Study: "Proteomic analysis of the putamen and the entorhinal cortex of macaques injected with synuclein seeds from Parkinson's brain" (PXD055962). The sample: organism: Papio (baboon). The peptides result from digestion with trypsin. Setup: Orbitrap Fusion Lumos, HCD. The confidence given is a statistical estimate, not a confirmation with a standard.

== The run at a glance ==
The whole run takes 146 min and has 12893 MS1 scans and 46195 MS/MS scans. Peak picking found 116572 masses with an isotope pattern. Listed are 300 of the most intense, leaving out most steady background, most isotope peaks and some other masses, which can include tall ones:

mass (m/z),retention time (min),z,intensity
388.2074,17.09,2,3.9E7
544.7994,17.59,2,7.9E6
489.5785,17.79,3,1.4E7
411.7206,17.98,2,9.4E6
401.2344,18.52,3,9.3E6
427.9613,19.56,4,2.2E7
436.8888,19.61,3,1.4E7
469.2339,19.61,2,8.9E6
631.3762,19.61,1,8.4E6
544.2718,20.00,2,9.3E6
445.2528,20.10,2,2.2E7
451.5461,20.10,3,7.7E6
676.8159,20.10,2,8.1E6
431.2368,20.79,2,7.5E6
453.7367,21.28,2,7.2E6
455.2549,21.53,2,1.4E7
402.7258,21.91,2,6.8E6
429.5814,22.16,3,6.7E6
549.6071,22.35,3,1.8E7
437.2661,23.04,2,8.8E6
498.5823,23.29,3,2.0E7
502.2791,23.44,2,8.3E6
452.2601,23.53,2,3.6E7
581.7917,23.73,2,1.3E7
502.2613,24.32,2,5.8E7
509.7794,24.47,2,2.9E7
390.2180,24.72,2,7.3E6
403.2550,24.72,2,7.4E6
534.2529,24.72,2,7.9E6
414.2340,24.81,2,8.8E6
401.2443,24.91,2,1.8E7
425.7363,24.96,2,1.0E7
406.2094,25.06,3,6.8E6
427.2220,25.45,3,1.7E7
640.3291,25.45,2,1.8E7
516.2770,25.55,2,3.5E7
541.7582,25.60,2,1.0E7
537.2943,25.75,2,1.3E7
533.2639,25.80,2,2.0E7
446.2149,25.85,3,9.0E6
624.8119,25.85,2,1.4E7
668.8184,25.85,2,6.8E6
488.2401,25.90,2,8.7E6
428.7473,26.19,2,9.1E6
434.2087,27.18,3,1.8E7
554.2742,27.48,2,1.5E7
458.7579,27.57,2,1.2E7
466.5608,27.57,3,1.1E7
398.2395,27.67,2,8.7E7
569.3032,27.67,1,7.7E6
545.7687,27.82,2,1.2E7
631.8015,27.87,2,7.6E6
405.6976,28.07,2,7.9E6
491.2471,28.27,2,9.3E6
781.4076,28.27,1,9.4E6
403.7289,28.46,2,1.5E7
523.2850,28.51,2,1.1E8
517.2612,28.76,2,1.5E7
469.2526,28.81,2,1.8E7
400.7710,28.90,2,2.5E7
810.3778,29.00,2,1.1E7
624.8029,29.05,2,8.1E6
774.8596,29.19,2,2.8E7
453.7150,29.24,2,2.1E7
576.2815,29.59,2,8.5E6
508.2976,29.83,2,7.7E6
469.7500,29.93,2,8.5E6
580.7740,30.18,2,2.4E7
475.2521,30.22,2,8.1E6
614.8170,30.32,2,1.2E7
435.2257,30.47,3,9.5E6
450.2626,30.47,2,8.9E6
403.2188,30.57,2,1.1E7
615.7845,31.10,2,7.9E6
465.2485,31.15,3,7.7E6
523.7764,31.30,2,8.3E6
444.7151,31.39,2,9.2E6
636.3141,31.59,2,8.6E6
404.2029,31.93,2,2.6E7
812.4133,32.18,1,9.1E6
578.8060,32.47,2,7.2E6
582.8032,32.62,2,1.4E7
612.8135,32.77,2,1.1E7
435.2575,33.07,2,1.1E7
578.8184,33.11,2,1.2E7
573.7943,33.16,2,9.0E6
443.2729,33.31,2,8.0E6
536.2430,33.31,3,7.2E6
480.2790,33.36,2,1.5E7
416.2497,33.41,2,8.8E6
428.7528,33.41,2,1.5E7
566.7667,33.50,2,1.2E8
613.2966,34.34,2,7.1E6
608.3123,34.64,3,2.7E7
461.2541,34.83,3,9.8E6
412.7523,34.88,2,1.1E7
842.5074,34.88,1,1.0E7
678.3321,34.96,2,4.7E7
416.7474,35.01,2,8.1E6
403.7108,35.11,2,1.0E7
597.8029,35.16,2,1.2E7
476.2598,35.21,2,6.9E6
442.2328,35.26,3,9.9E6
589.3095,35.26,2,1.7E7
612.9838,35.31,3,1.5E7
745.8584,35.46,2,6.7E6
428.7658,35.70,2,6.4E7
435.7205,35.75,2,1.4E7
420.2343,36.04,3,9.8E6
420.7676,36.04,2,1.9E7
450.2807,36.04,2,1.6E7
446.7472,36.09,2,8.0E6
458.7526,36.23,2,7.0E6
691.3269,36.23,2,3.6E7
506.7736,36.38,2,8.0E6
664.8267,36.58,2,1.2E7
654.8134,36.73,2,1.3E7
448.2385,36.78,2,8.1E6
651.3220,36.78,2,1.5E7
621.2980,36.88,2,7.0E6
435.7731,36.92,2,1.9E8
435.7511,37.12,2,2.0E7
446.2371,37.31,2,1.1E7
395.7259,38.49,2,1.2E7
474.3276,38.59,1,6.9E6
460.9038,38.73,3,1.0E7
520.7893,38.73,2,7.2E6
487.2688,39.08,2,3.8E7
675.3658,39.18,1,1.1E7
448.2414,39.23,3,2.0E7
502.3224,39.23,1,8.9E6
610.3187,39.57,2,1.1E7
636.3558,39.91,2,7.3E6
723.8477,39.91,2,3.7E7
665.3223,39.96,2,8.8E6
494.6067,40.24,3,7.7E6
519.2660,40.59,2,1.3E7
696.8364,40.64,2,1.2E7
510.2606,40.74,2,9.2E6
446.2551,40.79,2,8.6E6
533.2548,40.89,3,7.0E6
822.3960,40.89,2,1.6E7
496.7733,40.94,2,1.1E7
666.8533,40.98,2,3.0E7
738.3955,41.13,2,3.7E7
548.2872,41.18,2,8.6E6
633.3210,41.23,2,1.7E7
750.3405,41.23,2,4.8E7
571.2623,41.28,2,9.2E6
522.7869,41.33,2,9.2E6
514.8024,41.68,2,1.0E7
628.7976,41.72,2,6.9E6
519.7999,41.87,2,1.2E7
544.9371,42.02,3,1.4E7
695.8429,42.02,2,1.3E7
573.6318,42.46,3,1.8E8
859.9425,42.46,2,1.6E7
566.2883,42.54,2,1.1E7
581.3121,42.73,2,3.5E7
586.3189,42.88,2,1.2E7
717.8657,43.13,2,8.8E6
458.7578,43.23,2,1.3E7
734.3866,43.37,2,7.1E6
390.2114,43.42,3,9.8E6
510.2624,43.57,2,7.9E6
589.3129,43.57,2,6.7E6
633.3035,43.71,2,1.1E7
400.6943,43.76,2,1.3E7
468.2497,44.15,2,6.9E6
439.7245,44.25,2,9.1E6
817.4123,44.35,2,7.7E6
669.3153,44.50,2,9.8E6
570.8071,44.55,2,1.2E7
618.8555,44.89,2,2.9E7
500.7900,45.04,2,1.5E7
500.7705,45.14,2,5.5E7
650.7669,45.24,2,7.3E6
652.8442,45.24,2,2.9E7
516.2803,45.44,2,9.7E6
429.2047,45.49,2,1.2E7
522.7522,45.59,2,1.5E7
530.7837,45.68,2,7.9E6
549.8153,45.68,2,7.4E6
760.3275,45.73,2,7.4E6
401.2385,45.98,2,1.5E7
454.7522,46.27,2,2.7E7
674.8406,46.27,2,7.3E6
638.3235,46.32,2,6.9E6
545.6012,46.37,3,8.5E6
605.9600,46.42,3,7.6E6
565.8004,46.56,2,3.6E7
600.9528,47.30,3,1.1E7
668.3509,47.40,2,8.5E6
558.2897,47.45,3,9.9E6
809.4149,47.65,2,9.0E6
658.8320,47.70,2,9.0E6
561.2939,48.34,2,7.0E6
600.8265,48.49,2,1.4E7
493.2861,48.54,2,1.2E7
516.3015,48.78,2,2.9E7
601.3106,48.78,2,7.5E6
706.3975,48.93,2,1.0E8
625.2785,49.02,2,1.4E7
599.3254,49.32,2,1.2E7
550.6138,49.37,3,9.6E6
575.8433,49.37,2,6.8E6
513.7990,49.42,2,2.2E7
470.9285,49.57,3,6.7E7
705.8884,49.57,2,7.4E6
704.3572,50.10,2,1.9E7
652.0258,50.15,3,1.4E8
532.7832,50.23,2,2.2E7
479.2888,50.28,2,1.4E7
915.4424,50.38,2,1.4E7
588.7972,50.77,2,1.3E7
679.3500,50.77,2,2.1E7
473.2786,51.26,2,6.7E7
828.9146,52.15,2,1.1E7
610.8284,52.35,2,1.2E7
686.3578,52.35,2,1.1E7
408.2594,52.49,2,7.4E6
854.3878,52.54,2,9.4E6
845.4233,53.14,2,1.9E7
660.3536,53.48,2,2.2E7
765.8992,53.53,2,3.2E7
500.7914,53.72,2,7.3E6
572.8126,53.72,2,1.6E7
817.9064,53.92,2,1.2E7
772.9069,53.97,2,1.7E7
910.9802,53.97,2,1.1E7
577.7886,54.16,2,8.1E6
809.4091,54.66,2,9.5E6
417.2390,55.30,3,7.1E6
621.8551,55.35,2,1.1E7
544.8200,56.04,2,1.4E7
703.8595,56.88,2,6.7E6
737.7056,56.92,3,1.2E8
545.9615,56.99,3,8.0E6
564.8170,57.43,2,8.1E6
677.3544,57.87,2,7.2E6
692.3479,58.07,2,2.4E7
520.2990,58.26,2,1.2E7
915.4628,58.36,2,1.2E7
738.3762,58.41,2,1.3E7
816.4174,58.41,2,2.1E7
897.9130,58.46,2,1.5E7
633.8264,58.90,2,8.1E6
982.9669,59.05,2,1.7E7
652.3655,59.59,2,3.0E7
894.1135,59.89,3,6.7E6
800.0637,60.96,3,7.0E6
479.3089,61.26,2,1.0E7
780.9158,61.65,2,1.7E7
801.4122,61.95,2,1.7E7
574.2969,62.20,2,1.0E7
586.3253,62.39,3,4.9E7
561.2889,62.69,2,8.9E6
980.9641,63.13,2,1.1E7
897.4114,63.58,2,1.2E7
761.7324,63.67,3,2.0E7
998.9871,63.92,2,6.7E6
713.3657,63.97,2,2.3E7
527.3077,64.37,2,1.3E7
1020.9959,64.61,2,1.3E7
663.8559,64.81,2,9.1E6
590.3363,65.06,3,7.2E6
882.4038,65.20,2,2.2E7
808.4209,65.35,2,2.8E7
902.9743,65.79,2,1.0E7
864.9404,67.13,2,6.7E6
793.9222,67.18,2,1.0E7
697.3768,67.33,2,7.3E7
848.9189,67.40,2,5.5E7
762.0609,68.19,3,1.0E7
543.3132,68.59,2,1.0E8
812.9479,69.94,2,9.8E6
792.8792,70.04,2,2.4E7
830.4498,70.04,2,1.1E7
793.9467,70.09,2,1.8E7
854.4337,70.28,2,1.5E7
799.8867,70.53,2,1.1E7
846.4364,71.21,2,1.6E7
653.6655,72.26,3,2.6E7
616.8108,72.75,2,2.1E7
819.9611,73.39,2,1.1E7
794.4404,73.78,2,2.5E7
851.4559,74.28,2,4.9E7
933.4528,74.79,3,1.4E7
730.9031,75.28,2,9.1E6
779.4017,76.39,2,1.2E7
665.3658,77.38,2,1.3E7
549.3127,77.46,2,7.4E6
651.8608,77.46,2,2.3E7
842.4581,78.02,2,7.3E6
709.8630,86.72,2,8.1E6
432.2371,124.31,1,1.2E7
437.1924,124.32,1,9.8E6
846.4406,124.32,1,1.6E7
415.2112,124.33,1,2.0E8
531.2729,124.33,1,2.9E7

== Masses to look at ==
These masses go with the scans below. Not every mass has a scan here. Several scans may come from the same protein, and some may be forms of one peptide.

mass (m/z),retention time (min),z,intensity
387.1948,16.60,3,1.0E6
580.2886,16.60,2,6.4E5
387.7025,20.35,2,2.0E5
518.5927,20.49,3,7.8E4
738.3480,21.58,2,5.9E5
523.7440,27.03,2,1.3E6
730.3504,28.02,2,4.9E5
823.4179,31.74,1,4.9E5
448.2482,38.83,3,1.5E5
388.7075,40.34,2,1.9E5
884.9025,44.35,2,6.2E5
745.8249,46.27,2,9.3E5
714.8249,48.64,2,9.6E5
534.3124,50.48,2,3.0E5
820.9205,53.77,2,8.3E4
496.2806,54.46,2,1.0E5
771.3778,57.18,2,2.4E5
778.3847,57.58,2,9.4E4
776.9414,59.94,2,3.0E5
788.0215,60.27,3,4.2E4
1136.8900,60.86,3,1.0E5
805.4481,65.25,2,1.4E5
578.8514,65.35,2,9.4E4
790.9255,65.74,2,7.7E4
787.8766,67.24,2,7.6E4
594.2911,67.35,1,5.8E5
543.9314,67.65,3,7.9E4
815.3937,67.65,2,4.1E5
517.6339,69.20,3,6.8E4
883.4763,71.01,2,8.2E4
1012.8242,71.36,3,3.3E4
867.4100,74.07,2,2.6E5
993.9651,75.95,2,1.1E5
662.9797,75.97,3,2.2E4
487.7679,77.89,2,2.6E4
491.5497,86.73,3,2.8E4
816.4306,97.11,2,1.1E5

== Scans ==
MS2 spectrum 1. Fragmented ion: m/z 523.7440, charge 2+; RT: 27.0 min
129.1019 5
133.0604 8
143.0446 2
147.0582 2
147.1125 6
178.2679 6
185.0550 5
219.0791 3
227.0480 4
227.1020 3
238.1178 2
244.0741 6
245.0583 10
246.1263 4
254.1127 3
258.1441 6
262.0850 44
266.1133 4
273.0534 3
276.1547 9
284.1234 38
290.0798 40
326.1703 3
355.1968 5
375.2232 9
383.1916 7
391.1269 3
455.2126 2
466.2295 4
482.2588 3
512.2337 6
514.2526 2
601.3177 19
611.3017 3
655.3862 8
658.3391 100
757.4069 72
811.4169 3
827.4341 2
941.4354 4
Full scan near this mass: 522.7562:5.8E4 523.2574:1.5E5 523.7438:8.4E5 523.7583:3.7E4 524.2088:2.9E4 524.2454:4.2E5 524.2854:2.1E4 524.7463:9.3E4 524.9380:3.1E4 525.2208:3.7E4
Best candidate: unidentified

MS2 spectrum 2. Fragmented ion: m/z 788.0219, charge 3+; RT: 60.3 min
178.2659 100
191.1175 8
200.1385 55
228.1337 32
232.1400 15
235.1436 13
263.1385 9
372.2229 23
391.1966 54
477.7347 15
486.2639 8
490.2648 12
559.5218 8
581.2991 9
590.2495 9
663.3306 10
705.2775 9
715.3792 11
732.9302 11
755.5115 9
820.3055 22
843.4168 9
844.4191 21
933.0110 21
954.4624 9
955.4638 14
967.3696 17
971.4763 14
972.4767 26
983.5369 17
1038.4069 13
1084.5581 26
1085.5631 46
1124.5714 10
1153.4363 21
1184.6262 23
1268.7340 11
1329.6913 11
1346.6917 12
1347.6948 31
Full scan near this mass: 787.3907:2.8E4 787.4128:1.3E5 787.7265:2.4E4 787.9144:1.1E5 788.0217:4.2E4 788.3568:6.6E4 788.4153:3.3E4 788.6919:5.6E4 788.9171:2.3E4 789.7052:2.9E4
Best candidate: APAKPPGSGFDLADAFDDQDN(+0.98)GR - 90%
Protein: CD99 antigen-like protein 2 (CD99L2, A0A8I5MV18, Papio anubis)
Annotation:
  232.1400 y2
  590.2495 y5
  705.2775 y6
  820.3055 y7
  967.3696 y8
  1038.4069 y9
  1153.4363 y10

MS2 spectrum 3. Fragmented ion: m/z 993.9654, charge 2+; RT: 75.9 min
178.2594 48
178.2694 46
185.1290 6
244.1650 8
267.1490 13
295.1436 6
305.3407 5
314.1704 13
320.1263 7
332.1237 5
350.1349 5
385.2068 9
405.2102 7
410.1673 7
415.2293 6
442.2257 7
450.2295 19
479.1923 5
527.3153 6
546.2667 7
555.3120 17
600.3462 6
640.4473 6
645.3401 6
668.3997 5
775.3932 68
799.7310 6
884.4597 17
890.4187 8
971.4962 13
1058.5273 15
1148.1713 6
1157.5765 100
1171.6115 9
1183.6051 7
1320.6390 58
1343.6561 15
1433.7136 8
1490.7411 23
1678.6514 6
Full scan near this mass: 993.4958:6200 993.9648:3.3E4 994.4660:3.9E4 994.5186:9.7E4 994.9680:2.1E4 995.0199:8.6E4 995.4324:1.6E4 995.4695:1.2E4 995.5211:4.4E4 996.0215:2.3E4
Best candidate: FFDSFGDLSSPAAVMGNPK - 99%
Protein: Hemoglobin subunit beta (HBB, Q9TSP1, Papio anubis) (or a close relative)
Annotation:
  244.1650 y2
  267.1490 a2
  295.1436 b2
  332.1237 internal FDS-H2O
  350.1349 internal FDS
  410.1673 b3
  415.2293 y4
  479.1923 b4-H2O
  546.2667 y5
  645.3401 y6
  884.4597 y9
  971.4962 y10
  1058.5273 y11
  1171.6115 y12
  1343.6561 y14
  1490.7411 y15
Probably mixed in: AIAELGIYPAVDPLDSTSR/2 at m/z 994.52, with b2 185.1290, b4 385.2068, y4 450.2295, b6 555.3120, b7 668.3997, y7 775.3932, y8 890.4187, y11 1157.5765, y12 1320.6390

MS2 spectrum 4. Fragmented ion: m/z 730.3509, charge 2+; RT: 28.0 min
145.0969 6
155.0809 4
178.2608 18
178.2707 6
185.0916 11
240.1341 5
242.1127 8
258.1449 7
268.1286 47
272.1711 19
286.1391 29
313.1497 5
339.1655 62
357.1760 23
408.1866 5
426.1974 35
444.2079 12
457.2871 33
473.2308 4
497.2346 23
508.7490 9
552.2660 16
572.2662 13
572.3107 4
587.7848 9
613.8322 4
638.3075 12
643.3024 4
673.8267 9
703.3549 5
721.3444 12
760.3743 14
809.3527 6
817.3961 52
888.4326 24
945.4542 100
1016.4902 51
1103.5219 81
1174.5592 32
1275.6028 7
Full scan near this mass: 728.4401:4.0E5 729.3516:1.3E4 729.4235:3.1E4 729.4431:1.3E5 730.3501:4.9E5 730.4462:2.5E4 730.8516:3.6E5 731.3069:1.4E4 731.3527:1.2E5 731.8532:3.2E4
Best candidate: (+42.01)-AATASAGAGGMDGKPR - 99%
Protein: Mitochondrial 2-oxoglutarate/malate carrier protein (SLC25A11, A0A096P2I5, Papio anubis)
Annotation:
  185.0916 b2
  258.1449 a3
  268.1286 b3-H2O
  272.1711 y2
  286.1391 b3
  339.1655 b4-H2O
  357.1760 b4
  426.1974 b5-H2O
  444.2079 b5
  457.2871 y4
  473.2308 y10++
  497.2346 b6-H2O
  508.7490 y11++
  552.2660 y12++
  572.2662 b7
  572.3107 y5
  587.7848 y13++
  638.3075 y14++
  643.3024 b8
  673.8267 y15++
  703.3549 y6
  721.3444 p-H2O++
  760.3743 y7
  817.3961 y8
  888.4326 y9
  945.4542 y10
  1016.4902 y11
  1103.5219 y12
  1174.5592 y13
  1275.6028 y14

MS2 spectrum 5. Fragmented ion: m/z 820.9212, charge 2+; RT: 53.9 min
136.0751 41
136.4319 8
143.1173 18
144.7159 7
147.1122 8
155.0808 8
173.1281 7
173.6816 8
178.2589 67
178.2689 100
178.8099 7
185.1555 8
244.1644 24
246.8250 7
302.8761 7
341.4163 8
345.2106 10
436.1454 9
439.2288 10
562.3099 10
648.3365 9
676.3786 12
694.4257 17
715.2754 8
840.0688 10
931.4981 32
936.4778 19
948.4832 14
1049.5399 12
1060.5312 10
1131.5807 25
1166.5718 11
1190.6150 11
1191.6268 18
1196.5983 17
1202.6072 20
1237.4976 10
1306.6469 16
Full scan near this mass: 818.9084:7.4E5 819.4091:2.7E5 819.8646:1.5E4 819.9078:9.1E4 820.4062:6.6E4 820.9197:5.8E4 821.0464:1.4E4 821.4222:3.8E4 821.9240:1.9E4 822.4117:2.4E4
Best candidate: AGGPGVAAEPGTPFSIGR - 90%
Protein: DM1 locus, WD repeat containing (DMWD, A0A0A0MVK8, Papio anubis)
Annotation:
  439.2288 b6
  676.3786 y6
  931.4981 y9
  1060.5312 y10
  1131.5807 y11
  1202.6072 y12

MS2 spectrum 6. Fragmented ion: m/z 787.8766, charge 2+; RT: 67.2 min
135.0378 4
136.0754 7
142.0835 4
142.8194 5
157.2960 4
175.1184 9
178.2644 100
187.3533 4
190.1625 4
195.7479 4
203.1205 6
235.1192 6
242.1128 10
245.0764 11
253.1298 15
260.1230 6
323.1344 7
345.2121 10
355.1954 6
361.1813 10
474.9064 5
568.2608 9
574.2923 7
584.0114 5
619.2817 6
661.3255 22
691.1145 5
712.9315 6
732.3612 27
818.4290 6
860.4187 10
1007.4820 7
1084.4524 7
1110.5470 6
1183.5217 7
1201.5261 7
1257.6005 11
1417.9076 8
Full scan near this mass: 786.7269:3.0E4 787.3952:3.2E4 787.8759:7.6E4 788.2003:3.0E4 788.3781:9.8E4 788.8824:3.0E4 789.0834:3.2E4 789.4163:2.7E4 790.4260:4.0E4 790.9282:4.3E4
Best candidate: (-17.03)-QLVDEFQASGGVGER - 99%
Protein: Carnitine O-acetyltransferase (CRAT, A0A096P0H9, Papio anubis)
Annotation:
  175.1184 y1
  361.1813 y3
  568.2608 b5
  574.2923 y6
  661.3255 y7
  732.3612 y8
  860.4187 y9
  1007.4820 y10

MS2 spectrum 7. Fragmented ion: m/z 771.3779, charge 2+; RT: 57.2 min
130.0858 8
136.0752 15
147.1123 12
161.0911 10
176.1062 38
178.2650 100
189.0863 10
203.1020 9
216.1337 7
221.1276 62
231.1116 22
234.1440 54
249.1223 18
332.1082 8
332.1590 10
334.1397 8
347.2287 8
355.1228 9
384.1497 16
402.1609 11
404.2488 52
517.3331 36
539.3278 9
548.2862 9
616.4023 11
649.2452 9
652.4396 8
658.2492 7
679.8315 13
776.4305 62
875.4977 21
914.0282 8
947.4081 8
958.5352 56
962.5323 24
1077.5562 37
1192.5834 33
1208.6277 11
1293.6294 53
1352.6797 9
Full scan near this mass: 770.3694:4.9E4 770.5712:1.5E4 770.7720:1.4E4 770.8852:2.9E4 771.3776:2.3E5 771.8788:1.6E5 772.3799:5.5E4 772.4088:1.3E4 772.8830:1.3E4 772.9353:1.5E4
Best candidate: FTTDDSVC(+57.02)VLGISK - 99%
Protein: ATP-dependent 6-phosphofructokinase (PFKP, A0A8I5MY08, Papio anubis)
Annotation:
  130.0858 y1-NH3
  147.1123 y1
  203.1020 internal TT
  216.1337 y2-H2O
  221.1276 a2
  231.1116 b2-H2O
  234.1440 y2
  249.1223 b2
  332.1082 internal TDD
  332.1590 b3-H2O
  347.2287 y3
  404.2488 y4
  517.3331 y5
  616.4023 y6
  649.2452 b6-H2O
  776.4305 y7
  875.4977 y8
  962.5323 y9
  1077.5562 y10
  1192.5834 y11
  1293.6294 y12

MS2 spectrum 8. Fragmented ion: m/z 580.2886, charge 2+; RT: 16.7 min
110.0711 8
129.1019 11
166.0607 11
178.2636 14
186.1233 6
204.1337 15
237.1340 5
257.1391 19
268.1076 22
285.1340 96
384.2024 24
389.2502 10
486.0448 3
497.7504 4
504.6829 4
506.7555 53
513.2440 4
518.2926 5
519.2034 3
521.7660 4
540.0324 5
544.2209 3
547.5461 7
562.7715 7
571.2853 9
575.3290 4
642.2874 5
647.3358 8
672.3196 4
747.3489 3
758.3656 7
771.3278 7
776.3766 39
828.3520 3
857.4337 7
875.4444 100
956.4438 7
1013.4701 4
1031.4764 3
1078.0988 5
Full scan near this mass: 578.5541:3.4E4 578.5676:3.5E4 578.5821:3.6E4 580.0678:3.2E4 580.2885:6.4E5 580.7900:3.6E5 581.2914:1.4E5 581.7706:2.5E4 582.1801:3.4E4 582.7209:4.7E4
Best candidate: FHVEEEGKGK - 99%
Protein: Phosphoglycerate kinase (A0A2I3MH89, Papio anubis)
Annotation:
  110.0711 imm(H)
  129.1019 y1-H2O
  186.1233 y2-H2O
  204.1337 y2
  237.1340 internal HV
  257.1391 a2
  285.1340 b2
  384.2024 b3
  389.2502 y4
  497.7504 y9-H2O++
  506.7555 y9++
  513.2440 b4
  518.2926 y5
  571.2853 p-H2O++
  642.2874 b5
  647.3358 y6
  758.3656 y7-H2O
  771.3278 b6
  776.3766 y7
  828.3520 b7
  857.4337 y8-H2O
  875.4444 y8
  956.4438 b8
  1013.4701 b9

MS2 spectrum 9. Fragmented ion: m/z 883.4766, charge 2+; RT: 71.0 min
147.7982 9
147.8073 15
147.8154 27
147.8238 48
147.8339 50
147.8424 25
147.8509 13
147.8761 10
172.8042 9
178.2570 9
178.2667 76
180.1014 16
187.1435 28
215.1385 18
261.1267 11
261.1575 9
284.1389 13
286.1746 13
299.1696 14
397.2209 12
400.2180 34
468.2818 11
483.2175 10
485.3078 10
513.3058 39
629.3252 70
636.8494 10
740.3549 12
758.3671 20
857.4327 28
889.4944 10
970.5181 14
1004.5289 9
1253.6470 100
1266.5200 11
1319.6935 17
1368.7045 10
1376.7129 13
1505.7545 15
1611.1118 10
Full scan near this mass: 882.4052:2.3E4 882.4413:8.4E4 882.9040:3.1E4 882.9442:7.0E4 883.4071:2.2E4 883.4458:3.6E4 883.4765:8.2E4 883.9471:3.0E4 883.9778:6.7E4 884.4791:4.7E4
Best candidate: TLANLPWIVEPGQEAK - 99%
Protein: Ankyrin repeat and sterile alpha motif domain containing 1B (ANKS1B, A0A096MTX1, Papio anubis)
Annotation:
  187.1435 a2
  215.1385 b2
  284.1389 internal PW
  286.1746 b3
  299.1696 internal LAN
  397.2209 internal LPW
  400.2180 b4
  483.2175 internal PGQEA
  485.3078 a5
  513.3058 b5
  629.3252 y6
  740.3549 y7-H2O
  758.3671 y7
  857.4327 y8
  970.5181 y9
  1253.6470 y11

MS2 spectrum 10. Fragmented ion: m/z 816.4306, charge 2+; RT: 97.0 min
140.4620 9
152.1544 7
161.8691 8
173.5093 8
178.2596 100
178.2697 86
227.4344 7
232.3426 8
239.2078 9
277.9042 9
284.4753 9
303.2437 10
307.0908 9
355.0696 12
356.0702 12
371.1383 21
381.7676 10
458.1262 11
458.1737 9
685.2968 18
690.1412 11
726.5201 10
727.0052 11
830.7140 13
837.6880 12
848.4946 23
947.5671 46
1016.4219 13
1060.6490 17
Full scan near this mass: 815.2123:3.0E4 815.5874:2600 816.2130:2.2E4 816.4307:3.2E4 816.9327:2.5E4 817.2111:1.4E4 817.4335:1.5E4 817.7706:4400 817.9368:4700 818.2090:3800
Best candidate: (-17.03)-QGGNTLMVKVVM(+15.99)VTR - 40%
Protein: SH3 and multiple ankyrin repeat domains protein 1 (SHANK1, A0A0A0MTV1, Papio anubis), if the peptide is right
Annotation:
  685.2968 b7
  848.4946 y7
  947.5671 y8

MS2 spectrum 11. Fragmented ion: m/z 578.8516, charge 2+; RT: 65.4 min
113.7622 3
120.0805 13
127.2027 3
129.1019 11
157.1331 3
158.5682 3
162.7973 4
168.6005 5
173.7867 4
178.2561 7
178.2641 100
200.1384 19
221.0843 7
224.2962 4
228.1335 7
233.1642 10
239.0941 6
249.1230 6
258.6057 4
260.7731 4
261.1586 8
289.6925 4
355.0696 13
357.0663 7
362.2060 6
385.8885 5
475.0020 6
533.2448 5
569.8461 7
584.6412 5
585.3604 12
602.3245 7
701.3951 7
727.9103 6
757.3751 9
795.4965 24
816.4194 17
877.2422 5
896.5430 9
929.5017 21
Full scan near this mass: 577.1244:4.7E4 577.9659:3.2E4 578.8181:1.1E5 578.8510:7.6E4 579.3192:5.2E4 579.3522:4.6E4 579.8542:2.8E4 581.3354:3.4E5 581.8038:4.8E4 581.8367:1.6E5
Best candidate: LFTPLPEIVK - 90%
Protein: Polyribonucleotide nucleotidyltransferase 1, mitochondrial (A0A096N8A0, Papio anubis)
Annotation:
  120.0805 imm(F)
  129.1019 y1-H2O
  233.1642 a2
  261.1586 b2
  362.2060 b3
  569.8461 p-H2O++
  585.3604 y5
  795.4965 y7
  896.5430 y8

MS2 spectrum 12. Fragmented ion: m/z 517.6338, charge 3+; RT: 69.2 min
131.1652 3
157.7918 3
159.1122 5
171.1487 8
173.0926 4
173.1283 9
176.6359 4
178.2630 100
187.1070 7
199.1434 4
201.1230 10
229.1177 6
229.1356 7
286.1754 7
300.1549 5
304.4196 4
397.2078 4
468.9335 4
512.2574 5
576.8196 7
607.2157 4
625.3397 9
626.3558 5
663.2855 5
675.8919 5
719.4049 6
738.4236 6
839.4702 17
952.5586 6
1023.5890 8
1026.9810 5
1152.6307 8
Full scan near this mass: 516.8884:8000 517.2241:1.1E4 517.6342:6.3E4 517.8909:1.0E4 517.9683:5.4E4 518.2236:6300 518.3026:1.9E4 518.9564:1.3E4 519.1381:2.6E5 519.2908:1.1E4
Best candidate: ISVVEALTLLNNHK - 99%
Protein: NADH dehydrogenase [ubiquinone] 1 alpha subcomplex assembly factor 4 (NDUFAF4, A0A8I5N6Z9, Papio anubis)
Annotation:
  173.1283 a2
  201.1230 b2
  286.1754 internal SVV
  300.1549 internal VEA
  512.2574 y4
  576.8196 y10++
  625.3397 y5
  626.3558 y11++
  675.8919 y12++
  719.4049 y13++
  738.4236 y6
  839.4702 y7
  952.5586 y8
  1023.5890 y9
  1152.6307 y10

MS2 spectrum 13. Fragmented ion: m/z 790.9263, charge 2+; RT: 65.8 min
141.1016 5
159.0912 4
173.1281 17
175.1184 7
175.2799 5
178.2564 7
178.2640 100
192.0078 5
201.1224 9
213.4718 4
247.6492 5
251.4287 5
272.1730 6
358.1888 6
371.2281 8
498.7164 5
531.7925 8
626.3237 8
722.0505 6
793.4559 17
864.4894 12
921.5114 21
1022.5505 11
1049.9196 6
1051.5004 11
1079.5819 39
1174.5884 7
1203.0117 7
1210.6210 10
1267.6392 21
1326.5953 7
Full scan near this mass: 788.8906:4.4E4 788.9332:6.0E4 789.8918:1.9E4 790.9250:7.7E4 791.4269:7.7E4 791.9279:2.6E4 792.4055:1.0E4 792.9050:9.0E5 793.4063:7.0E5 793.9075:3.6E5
Best candidate: SIIGMGTGAGAYILTR - 99%
Protein: Protein NDRG2 (NDRG1, A0A2I3LE60, Papio anubis)
Annotation:
  173.1281 a2
  175.1184 y1
  201.1224 b2
  371.2281 b4
  793.4559 y7
  864.4894 y8
  921.5114 y9
  1022.5505 y10
  1079.5819 y11
  1174.5884 b13-H2O
  1210.6210 y12
  1267.6392 y13

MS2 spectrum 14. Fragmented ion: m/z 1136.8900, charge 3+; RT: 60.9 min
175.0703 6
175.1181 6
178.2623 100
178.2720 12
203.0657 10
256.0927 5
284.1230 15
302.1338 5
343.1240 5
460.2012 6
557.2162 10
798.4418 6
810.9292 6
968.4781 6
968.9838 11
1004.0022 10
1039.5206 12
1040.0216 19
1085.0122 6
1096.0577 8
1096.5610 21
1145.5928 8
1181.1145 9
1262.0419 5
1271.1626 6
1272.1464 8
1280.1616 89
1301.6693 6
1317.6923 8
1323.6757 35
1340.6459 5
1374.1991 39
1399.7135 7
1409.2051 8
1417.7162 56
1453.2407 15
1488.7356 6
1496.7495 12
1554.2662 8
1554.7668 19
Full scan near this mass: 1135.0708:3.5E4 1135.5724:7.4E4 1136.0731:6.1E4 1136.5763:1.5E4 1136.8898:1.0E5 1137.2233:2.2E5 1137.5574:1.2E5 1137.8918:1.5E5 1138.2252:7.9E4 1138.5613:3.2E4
Best candidate: DSVDSASTSPTAVLAAGEEVGAGGGPGGGRPGTGTPLR - 90%
Protein: Tumor protein p63 regulated 1 like (TPRG1L, A0A096N5L4, Papio anubis)
Annotation:
  175.0703 a2
  175.1181 y1
  203.0657 b2
  284.1230 b3-H2O
  302.1338 b3
  557.2162 b6-H2O
  798.4418 y8
  810.9292 y19++
  968.4781 y22++
  968.9838 y22++ M+1
  1004.0022 y23++
  1039.5206 y24++
  1040.0216 y24++ M+1
  1096.0577 y25++
  1145.5928 y26++
  1181.1145 y27++
  1271.1626 y29-H2O++
  1280.1616 y29++
  1323.6757 y30++
  1374.1991 y31++
  1409.2051 y32-NH3++
  1417.7162 y32++
  1453.2407 y33++
  1496.7495 y34++
  1554.2662 y35++
  1554.7668 y35++ M+1

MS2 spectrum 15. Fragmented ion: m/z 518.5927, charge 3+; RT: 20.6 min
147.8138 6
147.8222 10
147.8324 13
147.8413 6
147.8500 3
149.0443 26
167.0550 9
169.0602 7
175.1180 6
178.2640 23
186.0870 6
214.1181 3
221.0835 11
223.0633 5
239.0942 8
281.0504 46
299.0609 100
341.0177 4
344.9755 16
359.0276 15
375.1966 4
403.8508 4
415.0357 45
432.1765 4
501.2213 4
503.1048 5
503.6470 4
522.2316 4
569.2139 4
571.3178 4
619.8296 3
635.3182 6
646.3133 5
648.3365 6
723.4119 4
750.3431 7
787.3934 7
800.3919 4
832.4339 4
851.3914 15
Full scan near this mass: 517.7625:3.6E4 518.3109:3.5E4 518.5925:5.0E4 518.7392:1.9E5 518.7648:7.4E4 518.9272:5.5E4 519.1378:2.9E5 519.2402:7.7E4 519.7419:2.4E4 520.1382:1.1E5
Best candidate: GGSGGGGSGEKPSGPIPR - 60%
Protein: DM1 locus, WD repeat containing (DMWD, A0A0A0MVK8, Papio anubis), if the peptide is right
Annotation:
  175.1180 y1
  619.8296 y13++
  648.3365 y14++
  723.4119 y7
Probably mixed in: GQTDLM(+15.99)AER/2 at m/z 518.74, with b2 186.0870, y3 375.1966, y4 522.2316, y5 635.3182, y6 750.3431, y7 851.3914

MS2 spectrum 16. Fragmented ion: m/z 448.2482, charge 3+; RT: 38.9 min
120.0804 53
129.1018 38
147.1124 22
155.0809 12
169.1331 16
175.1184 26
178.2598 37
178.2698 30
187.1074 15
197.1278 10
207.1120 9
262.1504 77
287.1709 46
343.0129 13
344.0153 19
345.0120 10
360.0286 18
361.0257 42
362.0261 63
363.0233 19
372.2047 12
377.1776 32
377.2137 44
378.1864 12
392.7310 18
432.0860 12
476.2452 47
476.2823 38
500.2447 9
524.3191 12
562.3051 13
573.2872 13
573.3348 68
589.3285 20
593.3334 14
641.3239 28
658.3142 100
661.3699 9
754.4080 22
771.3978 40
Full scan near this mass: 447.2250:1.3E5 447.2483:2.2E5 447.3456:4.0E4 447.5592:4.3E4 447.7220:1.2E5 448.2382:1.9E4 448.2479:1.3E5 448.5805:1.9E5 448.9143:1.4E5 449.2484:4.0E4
Best candidate: DVKPSNILVN(+0.98)SR - 99%
Protein: Dual specificity mitogen-activated protein kinase kinase 1 (MAP2K1, A0A2I3LF26, Papio anubis)
Annotation:
  175.1184 y1
  187.1074 a2
  262.1504 y2
  377.1776 y3
  476.2452 y4
  589.3285 y5
  641.3239 b6
  754.4080 b7

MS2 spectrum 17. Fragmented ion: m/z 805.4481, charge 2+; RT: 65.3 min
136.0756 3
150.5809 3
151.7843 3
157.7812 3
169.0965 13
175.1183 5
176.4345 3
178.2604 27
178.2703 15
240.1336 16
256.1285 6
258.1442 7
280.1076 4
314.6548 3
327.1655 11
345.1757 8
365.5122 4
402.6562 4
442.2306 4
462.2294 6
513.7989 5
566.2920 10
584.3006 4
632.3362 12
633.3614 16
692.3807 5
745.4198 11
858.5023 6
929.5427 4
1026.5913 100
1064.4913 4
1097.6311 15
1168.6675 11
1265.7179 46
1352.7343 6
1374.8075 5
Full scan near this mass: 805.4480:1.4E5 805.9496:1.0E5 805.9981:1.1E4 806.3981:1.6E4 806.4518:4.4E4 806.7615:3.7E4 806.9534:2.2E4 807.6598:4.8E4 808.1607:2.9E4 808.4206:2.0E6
Best candidate: SGLSPAAPALLGLSAER - 99%
Protein: Elongation factor 1-delta (EEF1D, A0A2I3NI67, Papio anubis)
Annotation:
  169.0965 internal PA
  175.1183 y1
  240.1336 b3-H2O
  256.1285 internal SPA
  258.1442 b3
  327.1655 b4-H2O
  345.1757 b4
  442.2306 b5
  462.2294 y4
  513.7989 y10++
  566.2920 b7-H2O
  584.3006 b7
  632.3362 y6
  633.3614 y13++
  745.4198 y7
  858.5023 y8
  929.5427 y9
  1026.5913 y10
  1097.6311 y11
  1168.6675 y12
  1265.7179 y13
  1352.7343 y14

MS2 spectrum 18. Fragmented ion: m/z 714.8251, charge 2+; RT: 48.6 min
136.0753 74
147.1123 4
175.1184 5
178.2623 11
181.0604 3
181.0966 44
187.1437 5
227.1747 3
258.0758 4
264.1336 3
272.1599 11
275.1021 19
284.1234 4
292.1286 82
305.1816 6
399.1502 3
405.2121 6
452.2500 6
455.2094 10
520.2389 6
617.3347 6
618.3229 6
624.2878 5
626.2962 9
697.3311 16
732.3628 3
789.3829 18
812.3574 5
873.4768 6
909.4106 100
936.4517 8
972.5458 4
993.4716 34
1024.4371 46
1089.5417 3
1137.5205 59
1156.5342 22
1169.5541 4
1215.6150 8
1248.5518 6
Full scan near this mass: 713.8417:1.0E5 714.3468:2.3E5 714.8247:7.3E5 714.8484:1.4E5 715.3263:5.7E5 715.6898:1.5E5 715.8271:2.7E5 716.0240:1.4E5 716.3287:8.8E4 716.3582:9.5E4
Best candidate: YQIDPDAC(+71.04)FSAK - 90%
Protein: Non-selective voltage-gated ion channel VDAC1 (VDAC1, A0A096NAT2, Papio anubis)
Annotation:
  136.0753 imm(Y)
  147.1123 y1
  264.1336 a2
  275.1021 b2-NH3
  284.1234 internal PDA
  292.1286 b2
  305.1816 y3
  399.1502 internal DPDA
  405.2121 b3
  452.2500 y4
  455.2094 y8++
  520.2389 b4
  624.2878 y11-H2O++
  626.2962 y5
  697.3311 y6
  812.3574 y7
  909.4106 y8
  1024.4371 y9
  1137.5205 y10
  1248.5518 y11-NH3

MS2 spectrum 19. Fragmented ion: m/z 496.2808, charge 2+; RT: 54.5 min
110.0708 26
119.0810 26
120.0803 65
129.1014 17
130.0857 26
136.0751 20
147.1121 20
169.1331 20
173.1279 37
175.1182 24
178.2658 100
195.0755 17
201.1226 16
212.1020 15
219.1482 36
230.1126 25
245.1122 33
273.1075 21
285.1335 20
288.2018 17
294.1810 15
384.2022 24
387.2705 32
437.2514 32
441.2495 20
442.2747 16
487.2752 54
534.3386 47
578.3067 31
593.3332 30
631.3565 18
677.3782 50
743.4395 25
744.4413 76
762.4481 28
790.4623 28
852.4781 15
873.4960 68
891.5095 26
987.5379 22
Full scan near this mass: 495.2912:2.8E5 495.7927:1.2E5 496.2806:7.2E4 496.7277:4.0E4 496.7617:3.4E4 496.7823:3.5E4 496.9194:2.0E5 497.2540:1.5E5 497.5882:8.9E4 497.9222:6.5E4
Best candidate: QTDLFVLR - 99%
Protein: Integrin alpha FG-GAP repeat containing 1 (ITFG1, A0A096NI37, Papio anubis)
Annotation:
  120.0803 imm(F)
  175.1182 y1
  212.1020 b2-H2O
  230.1126 b2
  288.2018 y2
  387.2705 y3
  487.2752 p-H2O++
  534.3386 y4
  744.4413 y6-H2O
  762.4481 y6

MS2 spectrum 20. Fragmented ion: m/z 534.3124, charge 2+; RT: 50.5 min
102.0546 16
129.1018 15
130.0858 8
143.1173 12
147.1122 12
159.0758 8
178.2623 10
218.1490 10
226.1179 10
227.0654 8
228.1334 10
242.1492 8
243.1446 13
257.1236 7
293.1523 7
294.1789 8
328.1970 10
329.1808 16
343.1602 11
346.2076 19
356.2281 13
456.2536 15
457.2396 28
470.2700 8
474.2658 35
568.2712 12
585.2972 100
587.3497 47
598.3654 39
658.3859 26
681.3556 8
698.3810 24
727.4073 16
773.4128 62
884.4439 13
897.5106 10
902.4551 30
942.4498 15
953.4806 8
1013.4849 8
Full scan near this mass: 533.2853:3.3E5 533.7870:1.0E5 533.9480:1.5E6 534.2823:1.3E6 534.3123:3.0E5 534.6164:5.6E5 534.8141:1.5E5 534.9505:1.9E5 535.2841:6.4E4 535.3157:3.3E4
Best candidate: GLGLEPAALAR - 90%
Protein: Immunity related GTPase Q (IRGQ, A0A0A0MUL6, Papio anubis)
Annotation:
  102.0546 imm(E)
  143.1173 a2
  228.1334 b3
  598.3654 y6
  727.4073 y7
  897.5106 y9
Probably mixed in: NKLNDLEDALQQAK/3 at m/z 533.95, with y1 147.1122, y2 218.1490, b2 243.1446, y3 346.2076, b3 356.2281, b4 470.2700, y4 474.2658, b5 585.2972, y5 587.3497, y6 658.3859, b6 698.3810, y7 773.4128, y8 902.4551, b8 942.4498, b9 1013.4849

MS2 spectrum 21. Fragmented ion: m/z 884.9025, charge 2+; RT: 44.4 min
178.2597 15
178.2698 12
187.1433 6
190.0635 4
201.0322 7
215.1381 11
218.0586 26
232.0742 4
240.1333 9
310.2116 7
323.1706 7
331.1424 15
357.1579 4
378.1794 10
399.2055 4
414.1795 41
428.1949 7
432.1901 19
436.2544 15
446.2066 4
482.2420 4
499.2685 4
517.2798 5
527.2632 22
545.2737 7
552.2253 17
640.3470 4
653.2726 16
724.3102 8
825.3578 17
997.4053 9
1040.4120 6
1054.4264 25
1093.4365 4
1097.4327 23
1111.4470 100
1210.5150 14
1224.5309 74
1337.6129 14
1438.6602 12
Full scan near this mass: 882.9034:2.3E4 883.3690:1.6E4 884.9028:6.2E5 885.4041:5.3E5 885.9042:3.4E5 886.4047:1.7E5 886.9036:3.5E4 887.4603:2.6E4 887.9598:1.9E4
Best candidate: GC(+57.02)ITIIGGGDTATC(+71.04)C(+57.02)AK - 90%
Protein: Phosphoglycerate kinase (A0A2I3MH89, Papio anubis)
Annotation:
  187.1433 internal IT-CO
  190.0635 a2
  215.1381 internal IT
  218.0586 b2
  232.0742 internal C(+57.02)A
  331.1424 b3
  378.1794 y3
  414.1795 b4-H2O
  432.1901 b4
  517.2798 a5
  527.2632 b5-H2O
  545.2737 b5
  552.2253 y4
  640.3470 b6-H2O
  653.2726 y5
  724.3102 y6
  825.3578 y7
  997.4053 y9
  1054.4264 y10
  1093.4365 y11-H2O
  1111.4470 y11
  1224.5309 y12
  1337.6129 y13
  1438.6602 y14

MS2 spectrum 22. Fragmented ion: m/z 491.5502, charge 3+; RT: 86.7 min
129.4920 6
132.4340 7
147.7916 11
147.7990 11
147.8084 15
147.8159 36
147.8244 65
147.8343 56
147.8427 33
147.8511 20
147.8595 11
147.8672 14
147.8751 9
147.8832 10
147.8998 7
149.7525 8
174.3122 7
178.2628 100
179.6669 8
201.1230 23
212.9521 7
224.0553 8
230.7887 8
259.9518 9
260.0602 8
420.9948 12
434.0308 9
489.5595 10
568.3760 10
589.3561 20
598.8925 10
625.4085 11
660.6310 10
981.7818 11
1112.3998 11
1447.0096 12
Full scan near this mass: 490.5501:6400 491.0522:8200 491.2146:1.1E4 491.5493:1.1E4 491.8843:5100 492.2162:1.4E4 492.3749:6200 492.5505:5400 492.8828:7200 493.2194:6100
Best candidate: (+42.01)-M(+15.99)SC(+57.02)GNEFVETLK - 60%
Protein: HAUS augmin like complex subunit 3 (HAUS3, A0A096NU69, Papio anubis), if the peptide is right
Annotation:
  589.3561 y5
  1112.3998 b9

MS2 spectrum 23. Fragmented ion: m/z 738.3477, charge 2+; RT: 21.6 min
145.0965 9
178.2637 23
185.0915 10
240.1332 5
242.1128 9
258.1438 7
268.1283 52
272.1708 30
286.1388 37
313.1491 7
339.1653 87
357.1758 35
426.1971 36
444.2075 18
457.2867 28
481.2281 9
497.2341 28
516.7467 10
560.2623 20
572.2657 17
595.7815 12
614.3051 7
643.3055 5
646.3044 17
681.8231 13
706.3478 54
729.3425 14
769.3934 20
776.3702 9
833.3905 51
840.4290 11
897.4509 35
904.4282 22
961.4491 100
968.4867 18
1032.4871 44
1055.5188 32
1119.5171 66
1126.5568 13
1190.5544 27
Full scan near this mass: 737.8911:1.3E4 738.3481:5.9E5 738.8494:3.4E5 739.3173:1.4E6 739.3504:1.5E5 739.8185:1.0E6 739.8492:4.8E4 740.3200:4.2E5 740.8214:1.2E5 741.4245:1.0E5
Relative to scan 4, this peptide measures about 15.99 Da heavier. Shared peaks include scan 4's b2, b3, b4, b5, b7, b8, y2 and y4. Moved by the same mass, divided by the ion's charge: scan 4's y7 to 776.3702, y8 to 833.3905, y9 to 904.4282, y10 to 961.4491, y10++ to 481.2281.
Best candidate: (+42.01)-AATASAGAGGM(+15.99)DGKPR - 99%
Protein: Mitochondrial 2-oxoglutarate/malate carrier protein (SLC25A11, A0A096P2I5, Papio anubis)
Annotation:
  185.0915 b2
  258.1438 a3
  268.1283 b3-H2O
  272.1708 y2
  286.1388 b3
  339.1653 b4-H2O
  357.1758 b4
  426.1971 b5-H2O
  444.2075 b5
  457.2867 y4
  481.2281 y10++
  497.2341 b6-H2O
  516.7467 y11++
  560.2623 y12++
  572.2657 b7
  595.7815 y13++
  614.3051 y14-CH4SO++
  643.3055 b8
  646.3044 y14++
  681.8231 y15++
  706.3478 p-CH4SO++
  729.3425 p-H2O++
  769.3934 y8-CH4SO
  776.3702 y7
  833.3905 y8
  840.4290 y9-CH4SO
  897.4509 y10-CH4SO
  904.4282 y9
  961.4491 y10
  968.4867 y11-CH4SO
  1032.4871 y11
  1055.5188 y12-CH4SO
  1119.5171 y12
  1126.5568 y13-CH4SO
  1190.5544 y13

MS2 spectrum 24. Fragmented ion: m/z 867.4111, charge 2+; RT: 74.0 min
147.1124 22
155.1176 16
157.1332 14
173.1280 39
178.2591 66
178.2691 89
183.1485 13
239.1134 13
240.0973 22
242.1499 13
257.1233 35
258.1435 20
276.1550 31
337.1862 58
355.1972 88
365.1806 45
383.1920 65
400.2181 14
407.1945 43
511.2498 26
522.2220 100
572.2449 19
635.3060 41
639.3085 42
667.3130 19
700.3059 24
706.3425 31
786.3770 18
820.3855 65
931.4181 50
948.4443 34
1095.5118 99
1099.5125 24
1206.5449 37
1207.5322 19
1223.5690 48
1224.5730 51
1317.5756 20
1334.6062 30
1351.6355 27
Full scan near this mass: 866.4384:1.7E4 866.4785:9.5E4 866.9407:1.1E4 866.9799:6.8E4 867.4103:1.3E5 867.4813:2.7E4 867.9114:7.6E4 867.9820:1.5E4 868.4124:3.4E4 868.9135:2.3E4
Best candidate: (-17.03)-QASIQQFQNAIDMEK - 99%
Protein: ATP synthase subunit b (ATP5PB, A0A096N2L0, Papio anubis)
Annotation:
  147.1124 y1
  242.1499 internal IQ
  257.1233 internal QQ
  258.1435 y2-H2O
  276.1550 y2
  355.1972 a4
  365.1806 b4-H2O
  383.1920 b4
  400.2181 internal ASIQ
  407.1945 y3
  511.2498 b5
  522.2220 y4
  635.3060 y5
  639.3085 b6
  667.3130 y11-H2O++
  706.3425 y6
  786.3770 b7
  820.3855 y7
  931.4181 y8-NH3
  948.4443 y8
  1095.5118 y9
  1099.5125 b10
  1206.5449 y10-NH3
  1223.5690 y10
  1224.5730 y10 M+1
  1334.6062 y11-NH3
  1351.6355 y11

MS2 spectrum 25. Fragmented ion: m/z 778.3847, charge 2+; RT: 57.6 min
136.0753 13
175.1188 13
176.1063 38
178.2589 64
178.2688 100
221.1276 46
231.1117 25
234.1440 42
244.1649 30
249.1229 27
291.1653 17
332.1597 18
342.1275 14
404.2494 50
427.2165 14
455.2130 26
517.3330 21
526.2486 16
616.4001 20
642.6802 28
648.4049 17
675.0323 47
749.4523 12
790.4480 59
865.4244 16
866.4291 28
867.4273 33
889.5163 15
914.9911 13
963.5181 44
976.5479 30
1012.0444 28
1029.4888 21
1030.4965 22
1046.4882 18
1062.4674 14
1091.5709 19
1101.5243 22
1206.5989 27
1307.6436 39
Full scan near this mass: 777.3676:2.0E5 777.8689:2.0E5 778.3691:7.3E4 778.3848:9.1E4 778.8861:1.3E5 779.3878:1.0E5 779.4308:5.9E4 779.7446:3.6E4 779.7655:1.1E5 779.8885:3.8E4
Compared with scan 7, the neutral mass is about 14.01 Da heavier. Shared peaks include that scan's b2, y2, y4, y5 and y6. Shifted by that mass: that scan's y7 to 790.4480, y8 to 889.5163, y9 to 976.5479, y10 to 1091.5709, y11 to 1206.5989.
Best candidate: FTTDDSVC(+71.04)VLGISK - 90%
Protein: ATP-dependent 6-phosphofructokinase (PFKP, A0A8I5MY08, Papio anubis)
Annotation:
  221.1276 a2
  231.1117 b2-H2O
  234.1440 y2
  249.1229 b2
  332.1597 b3-H2O
  404.2494 y4
  517.3330 y5
  616.4001 y6
  790.4480 y7
  889.5163 y8
  976.5479 y9
  1091.5709 y10
  1206.5989 y11
  1307.6436 y12

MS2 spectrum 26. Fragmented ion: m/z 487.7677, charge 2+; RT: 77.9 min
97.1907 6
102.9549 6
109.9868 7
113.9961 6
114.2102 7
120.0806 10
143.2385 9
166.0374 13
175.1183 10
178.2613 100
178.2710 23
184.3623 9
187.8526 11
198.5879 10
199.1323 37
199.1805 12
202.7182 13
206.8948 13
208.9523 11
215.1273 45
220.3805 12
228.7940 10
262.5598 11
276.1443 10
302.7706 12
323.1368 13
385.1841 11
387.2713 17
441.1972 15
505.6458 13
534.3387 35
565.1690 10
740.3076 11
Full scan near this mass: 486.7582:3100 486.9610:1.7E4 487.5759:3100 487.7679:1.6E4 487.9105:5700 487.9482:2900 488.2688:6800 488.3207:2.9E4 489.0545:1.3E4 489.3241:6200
Compared with scan 19, the neutral mass is about 17.03 Da lighter. The peaks in common include that scan's y1, y3 and y4.
Best candidate: (-17.03)-QTDLFVLR - 90%
Protein: Integrin alpha FG-GAP repeat containing 1 (ITFG1, A0A096NI37, Papio anubis)
Annotation:
  120.0806 imm(F)
  175.1183 y1
  387.2713 y3
  441.1972 b4
  534.3387 y4

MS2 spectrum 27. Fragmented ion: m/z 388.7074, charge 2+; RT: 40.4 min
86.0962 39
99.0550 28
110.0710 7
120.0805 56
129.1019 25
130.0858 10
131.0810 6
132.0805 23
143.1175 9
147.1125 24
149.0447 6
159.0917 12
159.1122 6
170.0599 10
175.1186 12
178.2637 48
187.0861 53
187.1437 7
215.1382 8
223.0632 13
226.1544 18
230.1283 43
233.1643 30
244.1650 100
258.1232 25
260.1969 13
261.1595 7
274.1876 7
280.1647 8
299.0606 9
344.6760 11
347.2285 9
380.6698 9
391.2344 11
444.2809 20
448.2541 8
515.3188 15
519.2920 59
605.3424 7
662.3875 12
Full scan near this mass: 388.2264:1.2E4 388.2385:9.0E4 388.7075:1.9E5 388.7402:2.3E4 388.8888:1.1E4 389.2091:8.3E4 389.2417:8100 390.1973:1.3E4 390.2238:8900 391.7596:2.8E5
Best candidate: AWAGFPK - 99%
Protein: D-3-phosphoglycerate dehydrogenase (PHGDH, A0A2I3MNG8, Papio anubis)
Annotation:
  120.0805 imm(F)
  129.1019 y1-H2O
  130.0858 y1-NH3
  147.1125 y1
  159.0917 imm(W)
  226.1544 y2-H2O
  230.1283 a2
  244.1650 y2
  258.1232 b2
  344.6760 y6-NH3++
  391.2344 y3
  448.2541 y4
  519.2920 y5

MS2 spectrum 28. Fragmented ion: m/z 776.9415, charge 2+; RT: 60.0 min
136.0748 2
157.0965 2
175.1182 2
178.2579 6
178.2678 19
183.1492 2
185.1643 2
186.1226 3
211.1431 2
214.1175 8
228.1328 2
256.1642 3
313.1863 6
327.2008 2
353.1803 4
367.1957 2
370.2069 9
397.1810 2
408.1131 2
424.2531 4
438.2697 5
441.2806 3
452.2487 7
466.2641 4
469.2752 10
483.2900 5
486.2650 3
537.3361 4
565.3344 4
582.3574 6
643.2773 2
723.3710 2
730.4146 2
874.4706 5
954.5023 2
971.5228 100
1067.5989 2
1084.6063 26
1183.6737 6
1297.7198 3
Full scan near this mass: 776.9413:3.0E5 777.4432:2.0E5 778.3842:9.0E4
Best candidate: GVVNVLPGSGSLIGQR - 99%
Protein: formyltetrahydrofolate dehydrogenase (ALDH1L1, A0A8I5MZM1, Papio anubis)
Annotation:
  157.0965 b2
  175.1182 y1
  183.1492 internal LP-CO
  186.1226 internal VN-CO
  211.1431 internal LP
  214.1175 internal VN
  256.1642 b3
  313.1863 internal VVN
  327.2008 internal NVL
  353.1803 b4-NH3
  370.2069 b4
  424.2531 internal NVLP
  441.2806 a5
  452.2487 b5-NH3
  469.2752 b5
  486.2650 y10++
  565.3344 b6-NH3
  582.3574 b6
  730.4146 y7
  874.4706 y9
  954.5023 y10-NH3
  971.5228 y10
  1084.6063 y11
  1183.6737 y12
  1297.7198 y13

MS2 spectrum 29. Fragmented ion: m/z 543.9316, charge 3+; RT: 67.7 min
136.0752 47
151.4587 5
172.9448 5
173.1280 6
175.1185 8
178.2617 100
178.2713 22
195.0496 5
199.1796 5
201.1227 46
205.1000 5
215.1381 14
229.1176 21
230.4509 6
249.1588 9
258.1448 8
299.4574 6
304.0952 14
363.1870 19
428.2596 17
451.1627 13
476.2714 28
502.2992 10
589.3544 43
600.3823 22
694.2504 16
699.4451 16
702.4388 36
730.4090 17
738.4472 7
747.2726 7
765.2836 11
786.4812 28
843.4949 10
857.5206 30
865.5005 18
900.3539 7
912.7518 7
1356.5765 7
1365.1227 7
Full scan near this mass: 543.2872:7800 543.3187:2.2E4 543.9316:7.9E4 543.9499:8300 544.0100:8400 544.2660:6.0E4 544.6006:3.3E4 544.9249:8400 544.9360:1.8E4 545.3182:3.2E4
Best candidate: C(+57.02)E(+14.02)FQDAYILLSEK - 90%
Protein: 60 kDa heat shock protein, mitochondrial (A0A2I3MCE5, Papio anubis)
Annotation:
  136.0752 imm(Y)
  258.1448 y2-H2O
  304.0952 b2
  363.1870 y3
  451.1627 b3
  476.2714 y4
  589.3544 y5
  694.2504 b5
  702.4388 y6
  747.2726 b6-H2O
  765.2836 b6
  865.5005 y7

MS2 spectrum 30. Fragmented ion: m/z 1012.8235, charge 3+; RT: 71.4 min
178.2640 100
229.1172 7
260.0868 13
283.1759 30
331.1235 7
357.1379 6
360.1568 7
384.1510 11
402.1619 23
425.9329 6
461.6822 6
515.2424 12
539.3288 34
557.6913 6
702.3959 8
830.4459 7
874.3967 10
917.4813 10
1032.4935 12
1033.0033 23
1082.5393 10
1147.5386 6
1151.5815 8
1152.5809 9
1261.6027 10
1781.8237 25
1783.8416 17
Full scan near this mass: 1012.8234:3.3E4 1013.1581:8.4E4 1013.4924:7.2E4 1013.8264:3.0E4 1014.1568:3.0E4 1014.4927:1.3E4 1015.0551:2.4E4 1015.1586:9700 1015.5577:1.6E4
Best candidate: SGDAAIVEMVPGKPMC(+57.02)VE(+14.02)SFSQYPPLGR - 35%
Protein: a variant or close relative of Elongation factor 1-alpha (EEF1A1, A9X189, Papio anubis), if the peptide is right
Annotation:
  229.1172 internal VE
  260.0868 b3
  283.1759 internal PGK
  331.1235 b4
  360.1568 internal VEM
  384.1510 b5-H2O
  402.1619 b5
  515.2424 b6
  539.3288 y5
  702.3959 y6
  830.4459 y7
  874.3967 b9
  917.4813 y8
  1032.4935 y18++
  1033.0033 y18++ M+1
  1147.5386 y20++
  1151.5815 y10
  1152.5809 y10 M+1
  1261.6027 y22++
  1781.8237 y15

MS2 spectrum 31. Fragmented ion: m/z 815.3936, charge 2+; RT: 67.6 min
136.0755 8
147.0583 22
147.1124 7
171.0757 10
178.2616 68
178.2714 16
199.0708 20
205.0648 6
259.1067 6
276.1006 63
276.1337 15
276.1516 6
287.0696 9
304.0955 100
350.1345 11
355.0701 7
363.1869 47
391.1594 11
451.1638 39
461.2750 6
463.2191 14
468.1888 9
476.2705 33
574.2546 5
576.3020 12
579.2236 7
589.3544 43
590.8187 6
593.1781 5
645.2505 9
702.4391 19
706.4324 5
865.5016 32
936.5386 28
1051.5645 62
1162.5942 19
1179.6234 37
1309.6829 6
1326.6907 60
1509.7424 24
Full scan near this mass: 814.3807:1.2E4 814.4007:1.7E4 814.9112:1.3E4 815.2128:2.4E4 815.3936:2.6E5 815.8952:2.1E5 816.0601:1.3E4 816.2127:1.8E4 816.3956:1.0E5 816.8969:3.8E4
Same neutral mass as scan 29, in a different charge state and at about the same time. Shared peaks include that scan's b2, b3, y3, y4, y5, y6 and y7.
Best candidate: C(+57.02)E(+14.02)FQDAYILLSEK - 90%
Protein: 60 kDa heat shock protein, mitochondrial (A0A2I3MCE5, Papio anubis)
Annotation:
  136.0755 imm(Y)
  147.1124 y1
  276.1006 a2
  276.1337 internal FQ
  276.1516 y2
  304.0955 b2
  350.1345 internal DAY
  363.1869 y3
  391.1594 internal FQD
  451.1638 b3
  461.2750 internal AYIL
  463.2191 internal DAYI
  476.2705 y4
  579.2236 b4
  589.3544 y5
  702.4391 y6
  865.5016 y7
  936.5386 y8
  1051.5645 y9
  1162.5942 y10-NH3
  1179.6234 y10
  1326.6907 y11

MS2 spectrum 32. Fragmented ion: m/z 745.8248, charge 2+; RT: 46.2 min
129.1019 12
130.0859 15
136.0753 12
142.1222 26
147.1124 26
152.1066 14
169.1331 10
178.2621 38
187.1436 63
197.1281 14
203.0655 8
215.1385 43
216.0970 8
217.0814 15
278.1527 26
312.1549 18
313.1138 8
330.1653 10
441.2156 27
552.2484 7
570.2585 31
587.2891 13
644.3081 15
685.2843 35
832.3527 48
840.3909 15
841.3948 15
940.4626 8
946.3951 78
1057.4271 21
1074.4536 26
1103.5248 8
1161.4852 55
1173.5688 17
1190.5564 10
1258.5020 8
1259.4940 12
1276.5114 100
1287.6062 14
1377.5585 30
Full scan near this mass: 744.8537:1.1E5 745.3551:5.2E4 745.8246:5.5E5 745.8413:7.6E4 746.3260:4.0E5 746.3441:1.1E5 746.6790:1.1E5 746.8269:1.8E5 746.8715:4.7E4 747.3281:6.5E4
Best candidate: LTDSQNFDEYMK - 99%
Protein: Cytosolic fatty-acid binding proteins domain-containing protein (A0A8I5N3N2, Papio anubis)
Annotation:
  129.1019 y1-H2O
  130.0859 y1-NH3
  136.0753 imm(Y)
  147.1124 y1
  187.1436 a2
  197.1281 b2-H2O
  203.0655 internal DS
  215.1385 b2
  216.0970 internal SQ
  217.0814 internal TD
  278.1527 y2
  312.1549 b3-H2O
  330.1653 b3
  441.2156 y3
  552.2484 y4-H2O
  570.2585 y4
  685.2843 y5
  832.3527 y6
  946.3951 y7
  1057.4271 y8-NH3
  1074.4536 y8
  1161.4852 y9
  1258.5020 y10-H2O
  1259.4940 y10-NH3
  1276.5114 y10
  1377.5585 y11

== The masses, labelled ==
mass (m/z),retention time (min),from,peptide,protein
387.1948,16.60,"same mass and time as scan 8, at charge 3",FHVEEEGKGK,Phosphoglycerate kinase (A0A2I3MH89)
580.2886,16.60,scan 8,FHVEEEGKGK,Phosphoglycerate kinase (A0A2I3MH89)
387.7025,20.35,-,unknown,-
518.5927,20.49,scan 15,GGSGGGGSGEKPSGPIPR (uncertain),"DMWD, if the peptide is right"
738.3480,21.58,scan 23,(+42.01)-AATASAGAGGM(+15.99)DGKPR,SLC25A11
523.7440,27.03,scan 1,unknown,-
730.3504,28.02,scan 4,(+42.01)-AATASAGAGGMDGKPR,SLC25A11
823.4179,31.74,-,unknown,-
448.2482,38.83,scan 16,DVKPSNILVN(+0.98)SR,MAP2K1
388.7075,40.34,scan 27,AWAGFPK,PHGDH
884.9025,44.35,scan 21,GC(+57.02)ITIIGGGDTATC(+71.04)C(+57.02)AK,Phosphoglycerate kinase (A0A2I3MH89)
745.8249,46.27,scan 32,LTDSQNFDEYMK,Cytosolic fatty-acid binding proteins domain-containing protein (A0A8I5N3N2)
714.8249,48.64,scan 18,YQIDPDAC(+71.04)FSAK,VDAC1
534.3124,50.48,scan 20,GLGLEPAALAR,IRGQ
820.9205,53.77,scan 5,AGGPGVAAEPGTPFSIGR,DMWD
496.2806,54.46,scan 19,QTDLFVLR,ITFG1
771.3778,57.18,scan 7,FTTDDSVC(+57.02)VLGISK,PFKP
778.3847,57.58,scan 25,FTTDDSVC(+71.04)VLGISK,PFKP
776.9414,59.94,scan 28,GVVNVLPGSGSLIGQR,ALDH1L1
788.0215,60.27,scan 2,APAKPPGSGFDLADAFDDQDN(+0.98)GR,CD99L2
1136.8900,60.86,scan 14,DSVDSASTSPTAVLAAGEEVGAGGGPGGGRPGTGTPLR,TPRG1L
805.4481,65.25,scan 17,SGLSPAAPALLGLSAER,EEF1D
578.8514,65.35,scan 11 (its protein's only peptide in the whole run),LFTPLPEIVK,"Polyribonucleotide nucleotidyltransferase 1, mitochondrial (A0A096N8A0) (rests on one peptide)"
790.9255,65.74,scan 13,SIIGMGTGAGAYILTR,NDRG1
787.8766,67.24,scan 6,(-17.03)-QLVDEFQASGGVGER,CRAT
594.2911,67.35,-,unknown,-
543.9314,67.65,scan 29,C(+57.02)E(+14.02)FQDAYILLSEK,"60 kDa heat shock protein, mitochondrial (A0A2I3MCE5)"
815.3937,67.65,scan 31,C(+57.02)E(+14.02)FQDAYILLSEK,"60 kDa heat shock protein, mitochondrial (A0A2I3MCE5)"
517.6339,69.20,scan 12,ISVVEALTLLNNHK,NDUFAF4
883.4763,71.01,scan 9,TLANLPWIVEPGQEAK,ANKS1B
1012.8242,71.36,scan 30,SGDAAIVEMVPGKPMC(+57.02)VE(+14.02)SFSQYPPLGR (only a guess),"a variant or close relative of EEF1A1, if the peptide is right"
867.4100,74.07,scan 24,(-17.03)-QASIQQFQNAIDMEK,ATP5PB
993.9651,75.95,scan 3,FFDSFGDLSSPAAVMGNPK,HBB (or a close relative)
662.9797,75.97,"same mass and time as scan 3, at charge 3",FFDSFGDLSSPAAVMGNPK,HBB (or a close relative)
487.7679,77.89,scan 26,(-17.03)-QTDLFVLR,ITFG1
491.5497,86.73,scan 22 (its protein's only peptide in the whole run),(+42.01)-M(+15.99)SC(+57.02)GNEFVETLK (uncertain),"HAUS3, if the peptide is right (rests on one peptide)"
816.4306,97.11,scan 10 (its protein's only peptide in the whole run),(-17.03)-QGGNTLMVKVVM(+15.99)VTR (only a guess),"SHANK1, if the peptide is right (rests on one peptide)"

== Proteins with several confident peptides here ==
- Scans 8 and 21: 2 peptides of Phosphoglycerate kinase (A0A2I3MH89, Papio anubis). These scans cover residues 124-133 and 366-382 of its 417 residues.